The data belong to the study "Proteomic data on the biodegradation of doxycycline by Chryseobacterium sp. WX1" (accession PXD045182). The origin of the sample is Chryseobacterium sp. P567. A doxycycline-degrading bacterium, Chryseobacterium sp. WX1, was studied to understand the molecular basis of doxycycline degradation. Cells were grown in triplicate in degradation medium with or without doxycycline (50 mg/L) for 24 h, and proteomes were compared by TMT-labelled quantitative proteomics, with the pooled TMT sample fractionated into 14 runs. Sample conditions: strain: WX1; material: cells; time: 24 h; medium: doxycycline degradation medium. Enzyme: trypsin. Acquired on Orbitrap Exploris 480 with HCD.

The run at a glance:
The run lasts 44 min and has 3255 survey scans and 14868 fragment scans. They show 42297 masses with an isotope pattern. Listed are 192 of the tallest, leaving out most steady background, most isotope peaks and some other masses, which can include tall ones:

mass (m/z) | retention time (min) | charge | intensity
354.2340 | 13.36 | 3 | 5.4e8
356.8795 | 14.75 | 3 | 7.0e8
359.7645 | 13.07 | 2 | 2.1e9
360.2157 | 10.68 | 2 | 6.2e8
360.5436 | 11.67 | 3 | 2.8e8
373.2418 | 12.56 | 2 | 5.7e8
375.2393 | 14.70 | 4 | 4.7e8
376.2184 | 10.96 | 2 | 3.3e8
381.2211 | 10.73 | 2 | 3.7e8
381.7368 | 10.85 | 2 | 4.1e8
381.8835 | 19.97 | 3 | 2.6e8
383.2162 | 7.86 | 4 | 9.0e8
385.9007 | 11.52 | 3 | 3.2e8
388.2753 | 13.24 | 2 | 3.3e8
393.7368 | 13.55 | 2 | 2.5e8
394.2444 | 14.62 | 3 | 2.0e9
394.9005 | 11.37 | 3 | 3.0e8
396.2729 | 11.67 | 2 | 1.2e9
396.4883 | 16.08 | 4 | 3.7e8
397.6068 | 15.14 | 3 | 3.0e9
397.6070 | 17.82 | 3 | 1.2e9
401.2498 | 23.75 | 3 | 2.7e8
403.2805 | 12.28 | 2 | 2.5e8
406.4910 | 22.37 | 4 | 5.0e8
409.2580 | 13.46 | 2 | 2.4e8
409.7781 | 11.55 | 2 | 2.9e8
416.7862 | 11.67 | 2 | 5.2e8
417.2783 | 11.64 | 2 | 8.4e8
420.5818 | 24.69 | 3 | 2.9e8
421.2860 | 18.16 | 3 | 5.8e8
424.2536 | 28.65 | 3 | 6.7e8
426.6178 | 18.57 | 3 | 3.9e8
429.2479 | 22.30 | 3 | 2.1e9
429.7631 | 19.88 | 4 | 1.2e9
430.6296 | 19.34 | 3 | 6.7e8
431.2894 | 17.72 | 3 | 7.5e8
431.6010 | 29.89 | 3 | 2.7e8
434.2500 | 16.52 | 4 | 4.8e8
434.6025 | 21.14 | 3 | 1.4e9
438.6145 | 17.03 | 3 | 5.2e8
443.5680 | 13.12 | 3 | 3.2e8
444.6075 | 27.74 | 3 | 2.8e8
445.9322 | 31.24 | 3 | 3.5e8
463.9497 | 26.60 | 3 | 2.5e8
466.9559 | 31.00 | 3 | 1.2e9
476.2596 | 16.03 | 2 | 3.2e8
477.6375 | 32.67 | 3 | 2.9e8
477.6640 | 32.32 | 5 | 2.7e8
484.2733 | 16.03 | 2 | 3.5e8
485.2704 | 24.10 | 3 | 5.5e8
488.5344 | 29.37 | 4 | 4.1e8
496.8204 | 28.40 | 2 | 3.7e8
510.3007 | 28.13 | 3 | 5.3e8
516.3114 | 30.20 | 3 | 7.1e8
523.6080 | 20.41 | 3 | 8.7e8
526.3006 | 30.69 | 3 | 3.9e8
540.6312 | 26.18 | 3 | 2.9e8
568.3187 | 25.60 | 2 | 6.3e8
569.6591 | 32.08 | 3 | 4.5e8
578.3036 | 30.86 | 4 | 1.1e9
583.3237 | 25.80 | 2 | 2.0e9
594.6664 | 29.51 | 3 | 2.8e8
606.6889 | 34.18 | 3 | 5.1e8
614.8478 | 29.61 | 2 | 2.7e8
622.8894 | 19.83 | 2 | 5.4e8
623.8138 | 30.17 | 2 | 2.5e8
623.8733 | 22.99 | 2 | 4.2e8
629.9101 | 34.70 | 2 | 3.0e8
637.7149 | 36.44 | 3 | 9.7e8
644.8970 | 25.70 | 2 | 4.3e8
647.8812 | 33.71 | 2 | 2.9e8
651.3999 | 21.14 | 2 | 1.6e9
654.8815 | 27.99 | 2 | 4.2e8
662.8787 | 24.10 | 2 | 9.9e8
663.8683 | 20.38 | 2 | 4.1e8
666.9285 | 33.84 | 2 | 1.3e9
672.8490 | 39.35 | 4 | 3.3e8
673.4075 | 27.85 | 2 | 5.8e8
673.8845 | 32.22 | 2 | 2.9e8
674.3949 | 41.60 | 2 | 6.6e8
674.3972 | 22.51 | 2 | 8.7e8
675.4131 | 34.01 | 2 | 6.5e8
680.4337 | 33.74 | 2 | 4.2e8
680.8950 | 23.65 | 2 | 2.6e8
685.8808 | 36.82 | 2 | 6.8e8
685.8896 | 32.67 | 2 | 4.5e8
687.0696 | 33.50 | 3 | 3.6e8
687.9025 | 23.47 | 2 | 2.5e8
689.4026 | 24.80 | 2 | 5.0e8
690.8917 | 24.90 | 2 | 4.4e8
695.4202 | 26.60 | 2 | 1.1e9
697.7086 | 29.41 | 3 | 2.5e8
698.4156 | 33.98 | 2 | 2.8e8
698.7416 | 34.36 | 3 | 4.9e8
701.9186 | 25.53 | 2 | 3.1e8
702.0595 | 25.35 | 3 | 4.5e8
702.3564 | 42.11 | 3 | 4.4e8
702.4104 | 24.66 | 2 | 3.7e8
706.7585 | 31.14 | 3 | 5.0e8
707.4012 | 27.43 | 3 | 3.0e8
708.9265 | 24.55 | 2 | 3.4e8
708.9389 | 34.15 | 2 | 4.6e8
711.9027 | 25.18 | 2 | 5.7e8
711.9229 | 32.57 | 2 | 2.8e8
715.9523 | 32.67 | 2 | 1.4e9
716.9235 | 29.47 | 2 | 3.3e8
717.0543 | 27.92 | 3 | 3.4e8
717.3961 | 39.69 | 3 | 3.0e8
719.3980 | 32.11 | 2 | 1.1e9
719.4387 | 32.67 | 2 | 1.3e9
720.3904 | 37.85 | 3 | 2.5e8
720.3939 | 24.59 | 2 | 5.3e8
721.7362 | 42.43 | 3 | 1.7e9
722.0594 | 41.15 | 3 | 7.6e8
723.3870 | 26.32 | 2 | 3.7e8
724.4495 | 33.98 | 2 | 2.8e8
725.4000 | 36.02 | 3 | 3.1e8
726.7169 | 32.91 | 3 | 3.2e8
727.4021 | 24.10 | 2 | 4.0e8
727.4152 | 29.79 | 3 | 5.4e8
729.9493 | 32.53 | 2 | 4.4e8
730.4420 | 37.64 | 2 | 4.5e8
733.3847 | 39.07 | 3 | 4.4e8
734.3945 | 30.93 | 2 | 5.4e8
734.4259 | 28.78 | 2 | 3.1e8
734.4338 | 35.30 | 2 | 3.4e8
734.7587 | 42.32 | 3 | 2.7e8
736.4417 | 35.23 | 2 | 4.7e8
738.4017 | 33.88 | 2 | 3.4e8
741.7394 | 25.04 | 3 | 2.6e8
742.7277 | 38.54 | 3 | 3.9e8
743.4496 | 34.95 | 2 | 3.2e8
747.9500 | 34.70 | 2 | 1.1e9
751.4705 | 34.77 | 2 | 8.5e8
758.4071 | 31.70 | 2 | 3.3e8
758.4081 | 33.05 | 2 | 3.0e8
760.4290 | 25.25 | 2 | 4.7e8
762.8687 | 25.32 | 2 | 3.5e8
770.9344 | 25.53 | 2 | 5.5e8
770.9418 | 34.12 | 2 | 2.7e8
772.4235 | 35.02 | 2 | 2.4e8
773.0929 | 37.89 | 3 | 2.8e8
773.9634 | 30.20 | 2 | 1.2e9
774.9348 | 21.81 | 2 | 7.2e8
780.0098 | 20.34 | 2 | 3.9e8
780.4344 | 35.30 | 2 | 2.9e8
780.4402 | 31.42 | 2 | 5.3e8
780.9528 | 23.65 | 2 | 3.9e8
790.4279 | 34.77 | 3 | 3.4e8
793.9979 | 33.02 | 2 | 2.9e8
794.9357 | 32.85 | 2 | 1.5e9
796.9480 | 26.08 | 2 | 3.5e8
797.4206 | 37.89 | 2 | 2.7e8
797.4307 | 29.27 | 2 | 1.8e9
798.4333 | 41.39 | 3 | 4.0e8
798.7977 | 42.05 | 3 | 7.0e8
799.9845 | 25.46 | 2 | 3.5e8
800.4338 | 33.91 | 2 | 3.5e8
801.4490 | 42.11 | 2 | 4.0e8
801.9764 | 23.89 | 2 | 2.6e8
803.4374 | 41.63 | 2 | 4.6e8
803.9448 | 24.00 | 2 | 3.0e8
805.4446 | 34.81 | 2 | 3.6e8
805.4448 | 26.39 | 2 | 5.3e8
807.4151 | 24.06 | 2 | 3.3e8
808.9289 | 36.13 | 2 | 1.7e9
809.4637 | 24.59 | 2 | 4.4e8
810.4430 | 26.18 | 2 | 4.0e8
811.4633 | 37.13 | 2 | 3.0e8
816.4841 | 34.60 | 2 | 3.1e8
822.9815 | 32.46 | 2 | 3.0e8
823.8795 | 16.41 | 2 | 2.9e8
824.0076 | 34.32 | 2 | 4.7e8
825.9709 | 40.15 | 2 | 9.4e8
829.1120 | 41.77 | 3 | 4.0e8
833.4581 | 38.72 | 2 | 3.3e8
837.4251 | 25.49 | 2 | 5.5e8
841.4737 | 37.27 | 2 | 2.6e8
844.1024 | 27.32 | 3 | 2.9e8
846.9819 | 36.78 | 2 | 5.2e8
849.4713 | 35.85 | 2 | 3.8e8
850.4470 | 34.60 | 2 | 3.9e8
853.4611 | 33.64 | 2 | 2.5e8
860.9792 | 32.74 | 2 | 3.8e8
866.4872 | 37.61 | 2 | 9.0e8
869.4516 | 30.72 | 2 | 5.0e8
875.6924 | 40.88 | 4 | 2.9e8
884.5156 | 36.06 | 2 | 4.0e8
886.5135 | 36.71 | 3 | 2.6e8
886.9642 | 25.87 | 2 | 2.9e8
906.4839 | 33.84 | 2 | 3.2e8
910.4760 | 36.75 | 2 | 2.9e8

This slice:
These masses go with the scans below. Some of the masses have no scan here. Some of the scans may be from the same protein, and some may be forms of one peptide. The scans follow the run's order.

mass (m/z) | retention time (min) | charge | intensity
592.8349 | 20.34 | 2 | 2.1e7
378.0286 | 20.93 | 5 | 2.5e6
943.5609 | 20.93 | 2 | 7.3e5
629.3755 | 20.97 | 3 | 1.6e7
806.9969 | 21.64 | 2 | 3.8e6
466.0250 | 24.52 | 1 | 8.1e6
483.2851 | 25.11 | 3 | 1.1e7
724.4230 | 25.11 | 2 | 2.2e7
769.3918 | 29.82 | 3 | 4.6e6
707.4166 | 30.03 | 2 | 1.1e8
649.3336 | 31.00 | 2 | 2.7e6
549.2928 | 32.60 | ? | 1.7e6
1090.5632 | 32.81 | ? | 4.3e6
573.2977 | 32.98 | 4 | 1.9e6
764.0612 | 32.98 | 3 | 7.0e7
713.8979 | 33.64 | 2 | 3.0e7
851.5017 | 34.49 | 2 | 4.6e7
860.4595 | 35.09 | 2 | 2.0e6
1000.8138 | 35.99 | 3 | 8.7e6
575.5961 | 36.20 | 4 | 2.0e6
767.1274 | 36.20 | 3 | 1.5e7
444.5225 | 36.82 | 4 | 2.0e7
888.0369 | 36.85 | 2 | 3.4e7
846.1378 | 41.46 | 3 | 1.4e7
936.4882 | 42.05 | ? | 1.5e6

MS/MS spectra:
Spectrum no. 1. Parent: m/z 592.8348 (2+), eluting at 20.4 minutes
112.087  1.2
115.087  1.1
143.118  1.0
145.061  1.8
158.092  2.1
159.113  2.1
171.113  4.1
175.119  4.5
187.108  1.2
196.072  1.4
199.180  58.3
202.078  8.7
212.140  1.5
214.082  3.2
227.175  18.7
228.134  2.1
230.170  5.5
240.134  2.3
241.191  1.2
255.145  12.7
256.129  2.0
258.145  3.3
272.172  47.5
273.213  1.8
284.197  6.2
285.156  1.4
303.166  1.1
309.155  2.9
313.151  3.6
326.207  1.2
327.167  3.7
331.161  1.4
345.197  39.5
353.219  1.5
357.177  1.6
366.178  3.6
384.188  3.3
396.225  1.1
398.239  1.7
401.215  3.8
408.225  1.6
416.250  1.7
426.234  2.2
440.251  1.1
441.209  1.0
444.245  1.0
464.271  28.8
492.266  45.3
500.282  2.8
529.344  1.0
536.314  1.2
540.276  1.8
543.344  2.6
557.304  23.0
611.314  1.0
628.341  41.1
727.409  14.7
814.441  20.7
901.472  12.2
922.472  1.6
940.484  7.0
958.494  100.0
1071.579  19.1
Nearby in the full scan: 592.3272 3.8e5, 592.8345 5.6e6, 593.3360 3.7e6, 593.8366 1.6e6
Identified fragments: 958.494 y10; 199.180 a2; 272.172 y2; 628.341 y6; 557.304 y5; 814.441 y8; 1071.579 y11; 227.175 b2; 727.409 y7; 255.145 y2-NH3; 901.472 y9; 940.484 y10-H2O; 284.197 b3; 175.119 y1; 171.113 LG internal; 401.215 y3; 258.145 LGS internal; 384.188 y3-NH3; 500.282 y4; 240.134 LGS-H2O internal; 159.113 SV-CO internal; 228.134 VAG internal; 158.092 y1-NH3; 145.061 GS internal; 540.276 y5-NH3; 357.177 AGVE internal; 353.219 b4-H2O; 331.161 GSSV internal; 187.108 SV internal; 112.087 R-NH3 immonium; 440.251 b5-H2O; 611.314 y6-NH3; 143.118 LG-CO internal
Rank 1: ILGSSVAGVEPR
Confidence: 99%
Next best: none in contention
Source protein: Beta-ketoadipyl-CoA thiolase (pcaF, A0A411DSJ6, Chryseobacterium indologenes)

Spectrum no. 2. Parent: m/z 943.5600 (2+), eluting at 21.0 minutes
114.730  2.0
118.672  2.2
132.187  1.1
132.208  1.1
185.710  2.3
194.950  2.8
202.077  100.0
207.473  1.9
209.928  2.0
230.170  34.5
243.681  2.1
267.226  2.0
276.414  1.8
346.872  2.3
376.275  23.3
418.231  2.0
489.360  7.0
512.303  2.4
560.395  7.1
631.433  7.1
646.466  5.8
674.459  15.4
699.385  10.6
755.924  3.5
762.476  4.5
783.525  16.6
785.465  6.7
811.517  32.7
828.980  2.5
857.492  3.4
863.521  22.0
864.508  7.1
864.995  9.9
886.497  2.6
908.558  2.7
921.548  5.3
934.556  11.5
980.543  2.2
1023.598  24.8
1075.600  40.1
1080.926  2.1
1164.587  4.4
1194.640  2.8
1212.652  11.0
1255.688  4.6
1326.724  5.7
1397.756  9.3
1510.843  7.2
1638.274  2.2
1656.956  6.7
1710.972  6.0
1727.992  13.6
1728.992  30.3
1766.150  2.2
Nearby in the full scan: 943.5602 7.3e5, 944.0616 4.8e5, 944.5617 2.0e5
Identified fragments: 1075.600 y8; 230.170 cleaved tag; 811.517 b3; 1023.598 b5; 376.275 y1; 863.521 y6; 783.525 a3; 674.459 b2; 934.556 prec-H2O²⁺; 1212.652 y9; 699.385 b9²⁺; 1397.756 b9; 1510.843 b10; 560.395 y3; 631.433 y4; 489.360 y2; 785.465 y10²⁺; 646.466 a2; 1326.724 b8; 1255.688 b7; 762.476 y5; 755.924 b10²⁺; 1194.640 y9-H2O; 512.303 b5²⁺
Rank 1: (+229.16)-SK(+229.16)HPDTMAAIK(+229.16)
Confidence: 99%
Next best: none in contention
Source protein: ATP synthase subunit alpha (atpA, A0A411DI82, Chryseobacterium indologenes)

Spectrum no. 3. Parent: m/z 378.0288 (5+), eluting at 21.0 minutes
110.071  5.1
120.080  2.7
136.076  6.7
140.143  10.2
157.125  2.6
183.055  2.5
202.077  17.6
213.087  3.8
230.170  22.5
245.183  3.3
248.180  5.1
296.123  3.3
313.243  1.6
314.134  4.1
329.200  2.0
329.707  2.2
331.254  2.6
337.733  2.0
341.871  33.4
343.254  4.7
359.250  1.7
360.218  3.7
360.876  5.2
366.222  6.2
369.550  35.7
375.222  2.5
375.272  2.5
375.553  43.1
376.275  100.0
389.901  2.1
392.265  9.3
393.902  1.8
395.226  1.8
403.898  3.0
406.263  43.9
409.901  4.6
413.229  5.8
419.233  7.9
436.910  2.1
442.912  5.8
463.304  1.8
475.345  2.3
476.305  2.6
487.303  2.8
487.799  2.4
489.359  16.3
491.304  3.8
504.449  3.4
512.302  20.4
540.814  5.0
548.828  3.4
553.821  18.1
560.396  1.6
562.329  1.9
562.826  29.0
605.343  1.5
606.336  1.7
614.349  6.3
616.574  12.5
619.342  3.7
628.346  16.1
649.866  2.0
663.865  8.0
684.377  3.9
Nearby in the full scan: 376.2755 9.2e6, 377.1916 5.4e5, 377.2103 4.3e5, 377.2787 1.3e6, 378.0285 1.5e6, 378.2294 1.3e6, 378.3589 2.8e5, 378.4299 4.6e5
Same neutral mass as scan 2, in a different charge state and at about the same time. Shared peaks include scan 2's b5²⁺, y1, y2 and y3.
Identified fragments: 376.275 y1; 406.263 b3²⁺; 375.553 b6³⁺; 341.871 b5³⁺; 562.826 b6²⁺; 230.170 cleaved tag; 512.302 b5²⁺; 553.821 b6-H2O²⁺; 489.359 y2; 628.346 b7²⁺; 663.865 b8²⁺; 419.233 b7³⁺; 442.912 b8³⁺; 110.071 H immonium; 314.134 PDT internal; 213.087 PD internal; 619.342 b7-H2O²⁺; 245.183 y2²⁺; 296.123 PDT-H2O internal; 337.733 b2²⁺; 359.250 y1-NH3; 560.396 y3
Rank 1: (+229.16)-SK(+229.16)HPDTMAAIK(+229.16)
Confidence: 99%
Next best: none in contention
Source protein: ATP synthase subunit alpha (atpA, A0A411DI82, Chryseobacterium indologenes)

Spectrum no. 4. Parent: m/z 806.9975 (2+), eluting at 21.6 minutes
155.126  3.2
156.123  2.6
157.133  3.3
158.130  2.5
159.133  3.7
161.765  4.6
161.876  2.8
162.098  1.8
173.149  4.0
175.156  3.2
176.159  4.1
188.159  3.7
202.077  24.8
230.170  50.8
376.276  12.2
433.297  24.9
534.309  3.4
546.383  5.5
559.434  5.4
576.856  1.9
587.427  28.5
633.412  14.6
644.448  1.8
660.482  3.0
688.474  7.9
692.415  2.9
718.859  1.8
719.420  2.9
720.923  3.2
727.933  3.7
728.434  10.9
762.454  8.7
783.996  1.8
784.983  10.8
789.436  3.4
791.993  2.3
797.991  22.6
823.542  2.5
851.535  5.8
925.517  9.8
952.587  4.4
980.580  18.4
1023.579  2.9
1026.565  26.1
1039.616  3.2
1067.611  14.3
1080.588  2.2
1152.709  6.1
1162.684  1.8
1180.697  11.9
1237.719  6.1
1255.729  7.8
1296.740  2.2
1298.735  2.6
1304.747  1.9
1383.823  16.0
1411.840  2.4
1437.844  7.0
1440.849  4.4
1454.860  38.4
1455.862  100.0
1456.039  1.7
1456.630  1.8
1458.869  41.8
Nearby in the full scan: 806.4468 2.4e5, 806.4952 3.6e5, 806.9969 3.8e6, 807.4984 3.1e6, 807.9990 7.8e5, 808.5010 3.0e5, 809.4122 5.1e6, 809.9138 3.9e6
Identified fragments: 230.170 cleaved tag; 587.427 b1; 1026.565 y7; 433.297 y2; 797.991 prec-H2O²⁺; 980.580 b4; 633.412 y4; 1067.611 b5; 376.276 y1; 1180.697 b6; 925.517 y6; 762.454 y5; 688.474 b2; 1237.719 b7; 1152.709 a6; 851.535 b3; 546.383 y3; 559.434 a1; 952.587 a4; 534.309 b5²⁺; 1039.616 a5; 660.482 a2; 823.542 a3; 1162.684 b6-H2O
Rank 1: (+229.16)-K(+229.16)TYESIGK(+229.16)
Confidence: 99%
Next best: none in contention
Source protein: Dihydrofolate reductase (EG352_18815, A0AAD1DWM1, Chryseobacterium indologenes)

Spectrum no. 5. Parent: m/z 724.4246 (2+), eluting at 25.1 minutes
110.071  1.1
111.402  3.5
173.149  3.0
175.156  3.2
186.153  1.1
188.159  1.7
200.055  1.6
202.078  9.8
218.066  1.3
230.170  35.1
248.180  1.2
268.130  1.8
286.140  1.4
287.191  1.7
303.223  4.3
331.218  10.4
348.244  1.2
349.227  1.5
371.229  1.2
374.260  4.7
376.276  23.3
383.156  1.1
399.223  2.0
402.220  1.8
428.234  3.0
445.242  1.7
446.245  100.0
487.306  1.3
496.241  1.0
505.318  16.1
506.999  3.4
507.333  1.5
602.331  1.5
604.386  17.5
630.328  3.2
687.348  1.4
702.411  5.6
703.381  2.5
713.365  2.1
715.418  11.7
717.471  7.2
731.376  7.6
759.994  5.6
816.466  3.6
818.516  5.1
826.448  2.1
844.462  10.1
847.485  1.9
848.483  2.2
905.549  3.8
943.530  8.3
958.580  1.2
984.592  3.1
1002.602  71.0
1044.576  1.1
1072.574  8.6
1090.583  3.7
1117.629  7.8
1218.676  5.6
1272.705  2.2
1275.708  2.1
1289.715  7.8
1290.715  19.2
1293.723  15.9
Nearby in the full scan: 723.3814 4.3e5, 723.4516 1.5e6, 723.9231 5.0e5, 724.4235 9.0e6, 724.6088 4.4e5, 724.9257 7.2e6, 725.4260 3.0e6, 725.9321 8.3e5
Identified fragments: 446.245 b2; 1002.602 y7; 230.170 cleaved tag; 376.276 y1; 604.386 y3; 505.318 y2; 715.418 prec-H2O²⁺; 331.218 b1; 844.462 b6; 1072.574 b8; 943.530 b7; 1117.629 y8; 731.376 b5; 717.471 y4; 818.516 y5; 303.223 a1; 905.549 y6; 816.466 a6; 630.328 b4; 984.592 y7-H2O; 428.234 b2-H2O; 703.381 a5; 713.365 b5-H2O; 826.448 b6-H2O; 399.223 PSTI internal; 268.130 PST-H2O internal; 602.331 a4; 286.140 PST internal; 487.306 y2-H2O; 1044.576 a8
Rank 1: (+229.16)-TDPSTIVEK(+229.16)
Confidence: 99%
Next best: none in contention
Source protein: Metallophosphoesterase (EU348_14125, A0A411DPF9, Chryseobacterium indologenes)

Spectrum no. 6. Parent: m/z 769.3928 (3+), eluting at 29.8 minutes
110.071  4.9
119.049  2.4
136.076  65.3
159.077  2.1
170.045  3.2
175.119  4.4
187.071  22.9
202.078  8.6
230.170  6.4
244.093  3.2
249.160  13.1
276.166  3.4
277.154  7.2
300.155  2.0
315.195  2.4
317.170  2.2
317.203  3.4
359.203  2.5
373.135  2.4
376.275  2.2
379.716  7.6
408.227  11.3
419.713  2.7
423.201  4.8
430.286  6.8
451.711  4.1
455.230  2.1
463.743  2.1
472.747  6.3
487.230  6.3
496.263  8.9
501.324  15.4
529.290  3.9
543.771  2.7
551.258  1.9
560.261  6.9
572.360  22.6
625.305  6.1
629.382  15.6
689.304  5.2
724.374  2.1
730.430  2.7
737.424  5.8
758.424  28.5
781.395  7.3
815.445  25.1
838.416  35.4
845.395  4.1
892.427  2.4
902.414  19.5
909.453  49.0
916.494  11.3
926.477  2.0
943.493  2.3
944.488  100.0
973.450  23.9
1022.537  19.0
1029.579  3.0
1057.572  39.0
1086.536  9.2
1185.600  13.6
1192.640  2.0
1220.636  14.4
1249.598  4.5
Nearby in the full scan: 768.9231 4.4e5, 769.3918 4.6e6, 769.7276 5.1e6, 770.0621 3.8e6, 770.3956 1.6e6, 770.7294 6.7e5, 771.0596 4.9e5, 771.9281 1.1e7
Identified fragments: 944.488 b8; 136.076 Y immonium; 909.453 y9-CH4SO; 1057.572 b9; 838.416 y8-CH4SO; 758.424 b6; 815.445 b7; 973.450 y9; 187.071 GE internal; 572.360 b4; 902.414 y8; 1022.537 y10-CH4SO; 629.382 b5; 501.324 b3; 1220.636 b10; 1185.600 y11-CH4SO; 249.160 IY-CO internal; 916.494 a8; 1086.536 y10; 496.263 y4-CH4SO; 781.395 y7-CH4SO; 277.154 IY internal; 560.261 y4; 430.286 b2; 230.170 cleaved tag; 487.230 y9²⁺; 625.305 y11²⁺; 689.304 y5; 110.071 H immonium; 423.201 y3; 1249.598 y11; 175.119 y1; 845.395 y7; 451.711 y8²⁺; 276.166 y2; 317.203 b1; 244.093 GEG internal; 1029.579 a9; 730.430 a6; 419.713 y8-CH4SO²⁺; 543.771 y10²⁺; 359.203 y3-CH4SO; 373.135 GEGE internal; 724.374 y6-CH4SO; 159.077 GE-CO internal; 455.230 y9-CH4SO²⁺; 300.155 GEI internal; 926.477 b8-H2O; 1192.640 a10
Rank 1: (+229.16)-SIAAGEGEIYIAGGVEHM(+15.99)TR
Confidence: 99%
Next best: none in contention
Source protein: Beta-ketoadipyl-CoA thiolase (pcaF, A0A411DSJ6, Chryseobacterium indologenes)

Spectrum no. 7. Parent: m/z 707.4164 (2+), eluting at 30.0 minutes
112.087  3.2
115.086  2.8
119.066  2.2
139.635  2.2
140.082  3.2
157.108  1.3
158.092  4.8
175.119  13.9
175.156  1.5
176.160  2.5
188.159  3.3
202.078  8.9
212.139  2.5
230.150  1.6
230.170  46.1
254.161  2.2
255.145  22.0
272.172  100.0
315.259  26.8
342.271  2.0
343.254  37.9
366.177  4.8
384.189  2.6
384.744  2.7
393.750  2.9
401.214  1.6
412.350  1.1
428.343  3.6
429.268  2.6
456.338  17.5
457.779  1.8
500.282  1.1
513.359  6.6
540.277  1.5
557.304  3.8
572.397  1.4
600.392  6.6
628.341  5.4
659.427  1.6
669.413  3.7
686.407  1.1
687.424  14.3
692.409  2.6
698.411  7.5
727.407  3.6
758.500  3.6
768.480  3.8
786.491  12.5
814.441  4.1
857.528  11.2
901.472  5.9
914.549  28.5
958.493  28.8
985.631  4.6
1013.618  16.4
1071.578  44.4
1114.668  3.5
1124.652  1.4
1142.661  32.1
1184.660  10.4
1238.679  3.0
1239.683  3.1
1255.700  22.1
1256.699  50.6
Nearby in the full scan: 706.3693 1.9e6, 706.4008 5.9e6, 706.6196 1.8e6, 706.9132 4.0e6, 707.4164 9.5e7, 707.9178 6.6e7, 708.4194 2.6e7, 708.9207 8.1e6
Relative to scan 1, the neutral mass is about 229.16 Da heavier. Recurring here: scan 1's y4, y5, y6, y7, y8, y9, y10 and y11. Shifted by that mass: that scan's b2 to 456.338, b3 to 513.359.
Identified fragments: 272.172 y2; 230.170 cleaved tag; 1071.578 y11; 343.254 b1; 1142.661 b10; 958.493 y10; 914.549 b8; 315.259 a1; 255.145 y2-NH3; 456.338 b2; 1013.618 b9; 687.424 b5; 175.119 y1; 786.491 b6; 857.528 b7; 698.411 prec-H2O²⁺; 513.359 b3; 600.392 b4; 901.472 y9; 628.341 y6; 158.092 y1-NH3; 814.441 y8; 557.304 y5; 768.480 b6-H2O; 669.413 b5-H2O; 727.407 y7; 758.500 a6; 428.343 a2; 1114.668 a10; 112.087 R-NH3 immonium; 384.189 y3-NH3; 254.161 y2-H2O; 401.214 y3; 659.427 a5; 540.277 y5-NH3; 572.397 a4; 1124.652 b10-H2O; 157.108 y1-H2O; 500.282 y4
Rank 1: (+229.16)-ILGSSVAGVEPR
Confidence: 99%
Next best: none in contention
Source protein: Beta-ketoadipyl-CoA thiolase (pcaF, A0A411DSJ6, Chryseobacterium indologenes)

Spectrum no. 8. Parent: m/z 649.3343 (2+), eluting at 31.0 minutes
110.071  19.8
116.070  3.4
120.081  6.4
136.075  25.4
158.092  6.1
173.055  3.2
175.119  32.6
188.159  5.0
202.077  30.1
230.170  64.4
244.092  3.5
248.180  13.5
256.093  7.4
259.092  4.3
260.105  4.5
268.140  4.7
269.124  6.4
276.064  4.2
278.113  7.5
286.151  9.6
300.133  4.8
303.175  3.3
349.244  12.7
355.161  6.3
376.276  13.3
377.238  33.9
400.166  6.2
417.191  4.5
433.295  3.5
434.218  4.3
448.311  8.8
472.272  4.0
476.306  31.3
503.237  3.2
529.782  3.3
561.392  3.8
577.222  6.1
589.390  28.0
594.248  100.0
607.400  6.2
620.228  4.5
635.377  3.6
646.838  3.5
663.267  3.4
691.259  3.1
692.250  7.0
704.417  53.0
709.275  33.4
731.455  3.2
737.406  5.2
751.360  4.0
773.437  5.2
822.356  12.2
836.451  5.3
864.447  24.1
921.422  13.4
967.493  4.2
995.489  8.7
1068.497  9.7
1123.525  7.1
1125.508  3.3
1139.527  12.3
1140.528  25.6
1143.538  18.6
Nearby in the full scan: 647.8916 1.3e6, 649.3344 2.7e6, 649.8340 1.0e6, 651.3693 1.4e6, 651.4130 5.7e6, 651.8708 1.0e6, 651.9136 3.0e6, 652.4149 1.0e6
Identified fragments: 594.248 y4; 230.170 cleaved tag; 704.417 b4; 377.238 b1; 709.275 y5; 175.119 y1; 476.306 b2; 589.390 b3; 864.447 b5; 921.422 y7; 349.244 a1; 822.356 y6; 286.151 y2-NH3; 448.311 a2; 995.489 b6; 692.250 y5-NH3; 120.081 F immonium; 158.092 y1-NH3; 577.222 y4-NH3; 836.451 a5; 260.105 MQ internal; 417.191 y3-NH3; 434.218 y3; 276.064 N(+0.98)C(+57.02) internal; 967.493 a6; 561.392 a3; 303.175 y2
Rank 1: (+229.16)-FVLN(+0.98)C(+57.02)MQR
Confidence: 99%
Next best: none in contention
Source protein: nicotinate-nucleotide diphosphorylase (carboxylating) (nadC, A0A411DR94, Chryseobacterium indologenes)

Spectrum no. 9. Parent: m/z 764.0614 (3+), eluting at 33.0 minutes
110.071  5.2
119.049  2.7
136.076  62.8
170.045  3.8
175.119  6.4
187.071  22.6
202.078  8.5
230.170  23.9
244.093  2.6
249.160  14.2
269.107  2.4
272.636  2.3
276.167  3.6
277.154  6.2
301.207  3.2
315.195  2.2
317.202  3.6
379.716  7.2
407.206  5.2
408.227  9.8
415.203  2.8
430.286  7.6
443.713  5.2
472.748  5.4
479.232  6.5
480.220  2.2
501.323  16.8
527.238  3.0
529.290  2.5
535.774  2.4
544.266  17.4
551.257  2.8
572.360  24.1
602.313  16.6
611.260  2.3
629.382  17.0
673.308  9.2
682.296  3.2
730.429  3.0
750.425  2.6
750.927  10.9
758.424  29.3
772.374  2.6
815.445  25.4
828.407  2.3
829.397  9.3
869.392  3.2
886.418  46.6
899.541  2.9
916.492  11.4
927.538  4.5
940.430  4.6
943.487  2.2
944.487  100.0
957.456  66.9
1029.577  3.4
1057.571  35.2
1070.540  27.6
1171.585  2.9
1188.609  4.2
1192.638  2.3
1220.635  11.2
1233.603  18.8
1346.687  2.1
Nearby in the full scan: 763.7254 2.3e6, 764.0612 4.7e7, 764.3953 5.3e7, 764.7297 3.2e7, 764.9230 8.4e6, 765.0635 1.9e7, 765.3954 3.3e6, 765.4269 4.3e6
Compared with scan 6, this peptide measures about 15.99 Da lighter. The peaks in common include scan 6's b5, b6, b7, b8, b9, b10, y1 and y2. Shifted by that mass: that scan's y3 to 407.206, y4 to 544.266, y5 to 673.308, y7 to 829.397, y8 to 886.418.
Identified fragments: 944.487 b8; 957.456 y9; 136.076 Y immonium; 886.418 y8; 1057.571 b9; 758.424 b6; 1070.540 y10; 815.445 b7; 572.360 b4; 230.170 cleaved tag; 187.071 GE internal; 1233.603 y11; 544.266 y4; 629.382 b5; 501.323 b3; 249.160 IY-CO internal; 916.492 a8; 1220.635 b10; 829.397 y7; 673.308 y5; 430.286 b2; 479.232 y9²⁺; 175.119 y1; 277.154 IY internal; 443.713 y8²⁺; 110.071 H immonium; 407.206 y3; 940.430 y9-NH3; 276.167 y2; 317.202 b1; 1029.577 a9; 869.392 y8-NH3; 730.429 a6; 527.238 y4-NH3; 415.203 y7²⁺; 244.093 GEG internal; 772.374 y6; 269.107 HM internal; 535.774 y10²⁺; 272.636 y4²⁺; 1192.638 a10; 1346.687 y12
Rank 1: (+229.16)-SIAAGEGEIYIAGGVEHMTR
Confidence: 99%
Next best: none in contention
Source protein: Beta-ketoadipyl-CoA thiolase (pcaF, A0A411DSJ6, Chryseobacterium indologenes)

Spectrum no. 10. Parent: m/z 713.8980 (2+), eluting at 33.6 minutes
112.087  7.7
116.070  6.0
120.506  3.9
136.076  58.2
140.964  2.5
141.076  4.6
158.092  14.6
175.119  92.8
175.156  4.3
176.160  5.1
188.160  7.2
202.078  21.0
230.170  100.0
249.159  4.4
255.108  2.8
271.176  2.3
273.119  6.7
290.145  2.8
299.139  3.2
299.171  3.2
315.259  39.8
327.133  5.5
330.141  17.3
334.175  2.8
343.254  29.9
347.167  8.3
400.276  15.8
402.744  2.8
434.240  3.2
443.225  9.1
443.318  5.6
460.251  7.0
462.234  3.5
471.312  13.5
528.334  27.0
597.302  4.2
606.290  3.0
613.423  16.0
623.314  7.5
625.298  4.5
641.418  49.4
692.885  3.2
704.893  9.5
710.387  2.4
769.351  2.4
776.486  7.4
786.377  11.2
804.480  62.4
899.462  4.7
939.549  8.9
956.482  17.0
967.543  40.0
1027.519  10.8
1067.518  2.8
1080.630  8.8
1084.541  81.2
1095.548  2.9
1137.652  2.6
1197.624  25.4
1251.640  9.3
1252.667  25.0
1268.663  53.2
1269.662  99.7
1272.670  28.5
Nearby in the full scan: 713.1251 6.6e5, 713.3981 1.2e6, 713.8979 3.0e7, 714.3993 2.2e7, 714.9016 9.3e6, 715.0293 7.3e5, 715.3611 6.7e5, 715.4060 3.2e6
Identified fragments: 230.170 cleaved tag; 175.119 y1; 1084.541 y10; 804.480 b6; 136.076 Y immonium; 641.418 b5; 967.543 b7; 315.259 a1; 343.254 b1; 528.334 b4; 1252.667 b10; 330.141 y3-NH3; 956.482 y8; 613.423 a5; 400.276 b2; 158.092 y1-NH3; 471.312 b3; 786.377 y6; 1027.519 y9; 704.893 prec-H2O²⁺; 443.225 y4-NH3; 939.549 a7; 1080.630 b8; 347.167 y3; 112.087 R-NH3 immonium; 623.314 y5; 776.486 a6; 460.251 y4; 273.119 y2-NH3; 443.318 a3; 327.133 YY internal; 899.462 y7; 299.139 YY-CO internal; 299.171 GAGI internal; 606.290 y5-NH3; 1067.518 y10-NH3; 334.175 GIY internal; 290.145 y2; 1137.652 b9; 769.351 y6-NH3
Rank 1: (+229.16)-IGAGIYYIGDR
Confidence: 99%
Next best: none in contention
Source protein: a variant or close relative of TonB-dependent receptor (EU348_06490, A0A411DKF5, Chryseobacterium indologenes)

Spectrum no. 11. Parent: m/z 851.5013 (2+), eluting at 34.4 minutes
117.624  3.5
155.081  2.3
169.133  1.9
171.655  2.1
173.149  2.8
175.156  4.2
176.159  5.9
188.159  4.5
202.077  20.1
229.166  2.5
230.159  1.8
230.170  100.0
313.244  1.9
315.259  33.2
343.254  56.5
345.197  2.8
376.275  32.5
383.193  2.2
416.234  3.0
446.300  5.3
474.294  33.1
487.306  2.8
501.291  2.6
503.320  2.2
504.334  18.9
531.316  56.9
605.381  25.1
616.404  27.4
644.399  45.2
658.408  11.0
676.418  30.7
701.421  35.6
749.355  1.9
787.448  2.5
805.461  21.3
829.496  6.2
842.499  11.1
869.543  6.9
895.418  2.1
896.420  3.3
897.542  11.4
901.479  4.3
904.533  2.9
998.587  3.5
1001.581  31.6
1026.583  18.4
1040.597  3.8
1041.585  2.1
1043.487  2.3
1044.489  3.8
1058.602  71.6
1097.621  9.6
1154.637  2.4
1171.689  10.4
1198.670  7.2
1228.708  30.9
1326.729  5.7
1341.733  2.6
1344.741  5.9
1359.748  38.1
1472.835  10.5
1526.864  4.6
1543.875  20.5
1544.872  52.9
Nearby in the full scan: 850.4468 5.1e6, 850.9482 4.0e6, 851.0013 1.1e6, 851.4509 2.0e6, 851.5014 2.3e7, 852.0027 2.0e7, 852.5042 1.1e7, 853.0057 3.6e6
Identified fragments: 230.170 cleaved tag; 1058.602 y8; 531.316 b3; 343.254 b1; 644.399 b4; 1359.748 y11; 701.421 b5; 315.259 a1; 474.294 b2; 376.275 y1; 1001.581 y7; 1228.708 y10; 676.418 y4; 616.404 a4; 605.381 y3; 805.461 y5; 504.334 y2; 1026.583 b8; 897.542 b7; 842.499 prec-H2O²⁺; 658.408 y4-H2O; 1171.689 y9; 1097.621 b9; 1198.670 b10; 869.543 a7; 1326.729 b11; 446.300 a2; 1040.597 y8-H2O; 998.587 a8; 904.533 y6; 487.306 y2-NH3; 1341.733 y11-H2O; 501.291 y7²⁺; 787.448 y5-H2O; 155.081 GP internal; 503.320 a3; 383.193 GPVE internal; 1041.585 y8-NH3
Rank 1: (+229.16)-IMGIGPVEATQK(+229.16)
Confidence: 99%
Next best: none in contention
Source protein: Beta-ketoadipyl-CoA thiolase (pcaF, A0A411DSJ6, Chryseobacterium indologenes)

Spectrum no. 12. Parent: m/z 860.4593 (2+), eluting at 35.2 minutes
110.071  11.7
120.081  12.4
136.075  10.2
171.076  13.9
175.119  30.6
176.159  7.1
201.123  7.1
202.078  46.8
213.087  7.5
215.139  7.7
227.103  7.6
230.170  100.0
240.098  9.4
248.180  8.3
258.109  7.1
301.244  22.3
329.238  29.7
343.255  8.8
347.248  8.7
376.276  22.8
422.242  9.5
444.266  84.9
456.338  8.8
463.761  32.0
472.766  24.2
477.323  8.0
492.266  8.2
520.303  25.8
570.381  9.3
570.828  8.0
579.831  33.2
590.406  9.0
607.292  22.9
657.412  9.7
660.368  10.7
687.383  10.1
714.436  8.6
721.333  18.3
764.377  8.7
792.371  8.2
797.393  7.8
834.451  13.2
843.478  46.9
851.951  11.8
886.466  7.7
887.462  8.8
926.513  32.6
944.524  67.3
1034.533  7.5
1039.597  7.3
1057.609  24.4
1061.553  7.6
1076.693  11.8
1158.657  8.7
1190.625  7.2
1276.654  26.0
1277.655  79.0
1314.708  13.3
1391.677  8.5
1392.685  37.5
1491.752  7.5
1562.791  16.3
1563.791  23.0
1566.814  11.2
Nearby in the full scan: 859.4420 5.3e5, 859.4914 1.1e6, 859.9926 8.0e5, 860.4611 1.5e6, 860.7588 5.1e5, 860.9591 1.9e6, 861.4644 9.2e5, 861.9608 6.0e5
Identified fragments: 230.170 cleaved tag; 444.266 b2; 175.119 y1; 329.238 b1; 1276.654 y12; 301.244 a1; 834.451 b6; 120.081 F immonium; 851.951 prec-NH3²⁺; 660.368 y6; 687.383 b5; 1391.677 y13; 886.466 y8
Rank 1: (+229.16)-VN(+0.98)SGVFPEVSGLER
Confidence: 75%
Next best: none of these (25%)
Source protein: TonB-dependent receptor (EU348_06490, A0A411DKF5, Chryseobacterium indologenes), if the peptide is right

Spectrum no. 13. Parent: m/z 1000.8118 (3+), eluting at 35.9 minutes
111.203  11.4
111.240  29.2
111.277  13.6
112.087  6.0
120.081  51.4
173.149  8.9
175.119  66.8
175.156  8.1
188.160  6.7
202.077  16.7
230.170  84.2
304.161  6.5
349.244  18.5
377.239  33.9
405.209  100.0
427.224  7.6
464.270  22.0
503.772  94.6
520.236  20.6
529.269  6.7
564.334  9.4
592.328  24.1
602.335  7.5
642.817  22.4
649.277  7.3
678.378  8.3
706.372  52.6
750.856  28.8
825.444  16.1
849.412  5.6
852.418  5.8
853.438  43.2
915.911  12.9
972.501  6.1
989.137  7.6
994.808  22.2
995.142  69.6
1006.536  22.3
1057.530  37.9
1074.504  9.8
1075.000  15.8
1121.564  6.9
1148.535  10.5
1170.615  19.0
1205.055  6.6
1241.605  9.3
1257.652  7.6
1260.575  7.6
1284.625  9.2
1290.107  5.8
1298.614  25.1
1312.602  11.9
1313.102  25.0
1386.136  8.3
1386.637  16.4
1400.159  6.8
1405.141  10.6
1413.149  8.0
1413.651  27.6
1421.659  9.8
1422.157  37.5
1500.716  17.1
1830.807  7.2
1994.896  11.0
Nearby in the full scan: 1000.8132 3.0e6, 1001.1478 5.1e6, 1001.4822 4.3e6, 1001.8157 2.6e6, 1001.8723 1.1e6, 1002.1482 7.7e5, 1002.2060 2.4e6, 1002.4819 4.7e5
Identified fragments: 405.209 y3; 503.772 y6²⁺; 230.170 cleaved tag; 995.142 prec-NH3³⁺; 175.119 y1; 706.372 b4; 120.081 F immonium; 853.438 b5; 1057.530 b7; 377.239 b1; 750.856 y10²⁺; 1298.614 b18²⁺; 1313.102 y20²⁺ iso1; 592.328 b3; 642.817 y8²⁺; 1006.536 y6; 994.808 prec-H2O³⁺; 464.270 b2; 520.236 y4; 1170.615 b8; 349.244 a1; 1500.716 prec²⁺; 825.444 a5; 1075.000 y16²⁺ iso1; 915.911 y13²⁺; 1312.602 y20²⁺; 1994.896 b15; 1405.141 b20-NH3²⁺; 1074.504 y16²⁺; 564.334 a3; 1284.625 y8; 678.378 a4; 1260.575 y19-NH3²⁺; 1257.652 b9; 602.335 DK(+229.16)E internal; 649.277 y5; 1830.807 y13; 1121.564 y7; 1205.055 y18²⁺; 304.161 y2; 112.087 R-NH3 immonium; 1290.107 b18-NH3²⁺
Rank 1: (+229.16)-FSQNFFGLSNESEYDK(+229.16)EDTER
Confidence: 99%
Next best: none in contention
Source protein: Metallophosphoesterase (EU348_14125, A0A411DPF9, Chryseobacterium indologenes)

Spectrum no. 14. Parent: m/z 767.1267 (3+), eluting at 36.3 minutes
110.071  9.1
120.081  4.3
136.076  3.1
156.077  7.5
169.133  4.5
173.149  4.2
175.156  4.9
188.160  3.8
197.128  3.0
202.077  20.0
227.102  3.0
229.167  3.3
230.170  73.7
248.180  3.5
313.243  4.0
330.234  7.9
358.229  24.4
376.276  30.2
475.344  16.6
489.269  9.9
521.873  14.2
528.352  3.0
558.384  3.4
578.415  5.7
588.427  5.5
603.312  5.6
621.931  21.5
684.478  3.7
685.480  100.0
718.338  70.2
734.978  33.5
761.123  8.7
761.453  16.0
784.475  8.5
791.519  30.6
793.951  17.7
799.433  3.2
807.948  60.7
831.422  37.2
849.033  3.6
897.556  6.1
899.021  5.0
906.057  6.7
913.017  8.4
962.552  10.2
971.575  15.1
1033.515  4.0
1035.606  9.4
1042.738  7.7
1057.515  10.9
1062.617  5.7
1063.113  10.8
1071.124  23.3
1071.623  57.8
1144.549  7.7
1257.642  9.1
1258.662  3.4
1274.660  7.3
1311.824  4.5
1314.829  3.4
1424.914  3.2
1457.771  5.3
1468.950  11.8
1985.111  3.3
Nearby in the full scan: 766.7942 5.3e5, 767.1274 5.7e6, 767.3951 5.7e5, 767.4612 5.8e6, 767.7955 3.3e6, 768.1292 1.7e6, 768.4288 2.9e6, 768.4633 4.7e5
Identified fragments: 685.480 y4; 230.170 cleaved tag; 718.338 b4; 807.948 b10²⁺; 831.422 b5; 734.978 y9²⁺; 791.519 y10²⁺; 376.276 y1; 358.229 b1; 621.931 y7²⁺; 475.344 y2; 761.453 prec-NH3³⁺; 971.575 y13²⁺; 521.873 y5²⁺; 1468.950 y9; 1057.515 b7; 962.552 b13²⁺; 489.269 b2; 1257.642 b9; 761.123 prec-H2O³⁺; 784.475 PESLK(+229.16) internal; 913.017 b12²⁺; 330.234 a1; 1042.738 y5; 1144.549 b8; 906.057 y12²⁺; 578.415 y6²⁺; 603.312 b3; 588.427 y3; 849.033 y11²⁺; 558.384 SLK(+229.16) internal; 799.433 b10-NH3²⁺; 227.102 PE internal
Rank 1: (+229.16)-QMNDLPESLK(+229.16)PIVK(+229.16)
Confidence: 99%
Next best: none in contention
Source protein: ATP synthase subunit alpha (atpA, A0A411DI82, Chryseobacterium indologenes)

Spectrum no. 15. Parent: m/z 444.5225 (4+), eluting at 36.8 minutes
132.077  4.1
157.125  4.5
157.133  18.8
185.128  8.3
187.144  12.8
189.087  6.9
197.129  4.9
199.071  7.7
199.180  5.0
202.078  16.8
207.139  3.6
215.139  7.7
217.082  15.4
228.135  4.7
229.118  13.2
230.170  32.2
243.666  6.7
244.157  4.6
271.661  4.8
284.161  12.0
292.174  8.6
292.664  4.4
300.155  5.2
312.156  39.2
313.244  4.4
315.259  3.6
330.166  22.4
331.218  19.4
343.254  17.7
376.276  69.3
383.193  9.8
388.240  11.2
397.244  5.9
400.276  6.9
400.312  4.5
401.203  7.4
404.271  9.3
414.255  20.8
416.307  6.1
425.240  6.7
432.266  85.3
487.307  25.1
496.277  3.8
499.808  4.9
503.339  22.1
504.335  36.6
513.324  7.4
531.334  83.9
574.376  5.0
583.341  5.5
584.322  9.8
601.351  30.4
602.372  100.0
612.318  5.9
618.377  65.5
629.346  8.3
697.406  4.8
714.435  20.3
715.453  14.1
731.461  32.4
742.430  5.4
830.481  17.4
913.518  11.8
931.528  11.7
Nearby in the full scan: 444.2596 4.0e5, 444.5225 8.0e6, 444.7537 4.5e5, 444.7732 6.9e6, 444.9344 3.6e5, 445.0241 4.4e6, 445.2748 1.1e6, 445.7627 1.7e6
Identified fragments: 602.372 b4; 432.266 b2; 531.334 b3; 376.276 y1; 618.377 y3; 312.156 IDT-H2O internal; 504.335 y2; 731.461 y4; 230.170 cleaved tag; 601.351 y3-NH3; 487.307 y2-NH3; 330.166 IDT internal; 503.339 a3; 414.255 b2-H2O; 714.435 y4-NH3; 331.218 b1; 157.133 AI-CO internal; 830.481 b6; 217.082 DT internal; 715.453 b5; 229.118 ID internal; 187.144 TI-CO internal; 913.518 b7-H2O; 931.528 b7; 404.271 a2; 185.128 AI internal; 199.071 DT-H2O internal; 215.139 TI internal; 401.203 AIDT internal; 513.324 b3-H2O; 189.087 DT-CO internal; 300.155 AID internal; 574.376 a4; 197.129 TI-H2O internal; 228.135 IN internal; 244.157 y2-NH3²⁺
Rank 1: (+229.16)-TTVAIDTIINQK(+229.16)
Confidence: 99%
Next best: none in contention
Source protein: ATP synthase subunit alpha (atpA, A0A411DI82, Chryseobacterium indologenes)

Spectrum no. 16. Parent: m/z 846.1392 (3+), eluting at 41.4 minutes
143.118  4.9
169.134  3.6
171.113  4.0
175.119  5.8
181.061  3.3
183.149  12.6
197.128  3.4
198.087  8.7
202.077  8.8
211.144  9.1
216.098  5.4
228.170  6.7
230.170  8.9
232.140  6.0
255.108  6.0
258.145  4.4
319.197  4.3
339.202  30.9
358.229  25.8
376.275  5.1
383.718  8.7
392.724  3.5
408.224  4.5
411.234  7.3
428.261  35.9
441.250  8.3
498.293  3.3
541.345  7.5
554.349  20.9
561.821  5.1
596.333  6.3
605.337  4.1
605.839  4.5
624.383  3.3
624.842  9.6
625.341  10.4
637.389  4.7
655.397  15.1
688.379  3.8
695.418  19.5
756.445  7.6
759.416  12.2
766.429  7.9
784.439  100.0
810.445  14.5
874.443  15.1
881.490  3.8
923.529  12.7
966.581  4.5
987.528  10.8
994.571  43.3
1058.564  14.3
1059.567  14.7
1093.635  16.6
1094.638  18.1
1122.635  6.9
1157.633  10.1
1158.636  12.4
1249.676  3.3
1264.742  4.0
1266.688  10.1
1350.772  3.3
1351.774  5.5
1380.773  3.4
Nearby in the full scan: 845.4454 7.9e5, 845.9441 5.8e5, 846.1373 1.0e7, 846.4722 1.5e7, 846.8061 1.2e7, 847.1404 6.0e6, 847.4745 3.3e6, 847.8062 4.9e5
Identified fragments: no ion series assigned
Rank 1: no reliable match

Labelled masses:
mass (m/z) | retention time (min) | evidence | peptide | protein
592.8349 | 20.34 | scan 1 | ILGSSVAGVEPR | pcaF
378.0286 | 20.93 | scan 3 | (+229.16)-SK(+229.16)HPDTMAAIK(+229.16) | atpA
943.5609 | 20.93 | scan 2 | (+229.16)-SK(+229.16)HPDTMAAIK(+229.16) | atpA
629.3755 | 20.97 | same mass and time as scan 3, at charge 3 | (+229.16)-SK(+229.16)HPDTMAAIK(+229.16) | atpA
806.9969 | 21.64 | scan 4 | (+229.16)-K(+229.16)TYESIGK(+229.16) | Dihydrofolate reductase (A0AAD1DWM1)
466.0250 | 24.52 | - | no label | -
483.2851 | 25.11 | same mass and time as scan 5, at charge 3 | (+229.16)-TDPSTIVEK(+229.16) | Metallophosphoesterase (A0A411DPF9)
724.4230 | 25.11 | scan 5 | (+229.16)-TDPSTIVEK(+229.16) | Metallophosphoesterase (A0A411DPF9)
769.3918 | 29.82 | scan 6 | (+229.16)-SIAAGEGEIYIAGGVEHM(+15.99)TR | pcaF
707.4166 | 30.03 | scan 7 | (+229.16)-ILGSSVAGVEPR | pcaF
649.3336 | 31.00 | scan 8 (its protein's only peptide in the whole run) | (+229.16)-FVLN(+0.98)C(+57.02)MQR | nadC (rests on one peptide)
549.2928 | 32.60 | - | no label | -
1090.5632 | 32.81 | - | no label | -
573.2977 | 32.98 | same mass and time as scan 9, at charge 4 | (+229.16)-SIAAGEGEIYIAGGVEHMTR | pcaF
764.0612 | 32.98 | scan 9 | (+229.16)-SIAAGEGEIYIAGGVEHMTR | pcaF
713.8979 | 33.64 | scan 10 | (+229.16)-IGAGIYYIGDR | a variant or close relative of TonB-dependent receptor (A0A411DKF5)
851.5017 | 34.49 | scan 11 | (+229.16)-IMGIGPVEATQK(+229.16) | pcaF
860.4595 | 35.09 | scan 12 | (+229.16)-VN(+0.98)SGVFPEVSGLER (uncertain) | TonB-dependent receptor (A0A411DKF5), if the peptide is right
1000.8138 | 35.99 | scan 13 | (+229.16)-FSQNFFGLSNESEYDK(+229.16)EDTER | Metallophosphoesterase (A0A411DPF9)
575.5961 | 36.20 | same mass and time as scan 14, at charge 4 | (+229.16)-QMNDLPESLK(+229.16)PIVK(+229.16) | atpA
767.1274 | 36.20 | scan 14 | (+229.16)-QMNDLPESLK(+229.16)PIVK(+229.16) | atpA
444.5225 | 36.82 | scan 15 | (+229.16)-TTVAIDTIINQK(+229.16) | atpA
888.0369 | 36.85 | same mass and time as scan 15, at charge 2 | (+229.16)-TTVAIDTIINQK(+229.16) | atpA
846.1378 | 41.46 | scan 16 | no label | -
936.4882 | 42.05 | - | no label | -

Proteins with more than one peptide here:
- Scans 1, 6, 7, 9 and 11: 3 peptides of Beta-ketoadipyl-CoA thiolase (pcaF, A0A411DSJ6, Chryseobacterium indologenes). These scans cover residues 103-122 and 282-305 of its 401 residues.
- Scans 2, 3, 14 and 15: 3 peptides of ATP synthase subunit alpha (atpA, A0A411DI82, Chryseobacterium indologenes). These scans cover residues 178-189, 320-333 and 491-501 of its 525 residues.
- Scans 5 and 13: 2 peptides of Metallophosphoesterase (EU348_14125, A0A411DPF9, Chryseobacterium indologenes). These scans cover residues 333-341 and 971-991 of its 1238 residues.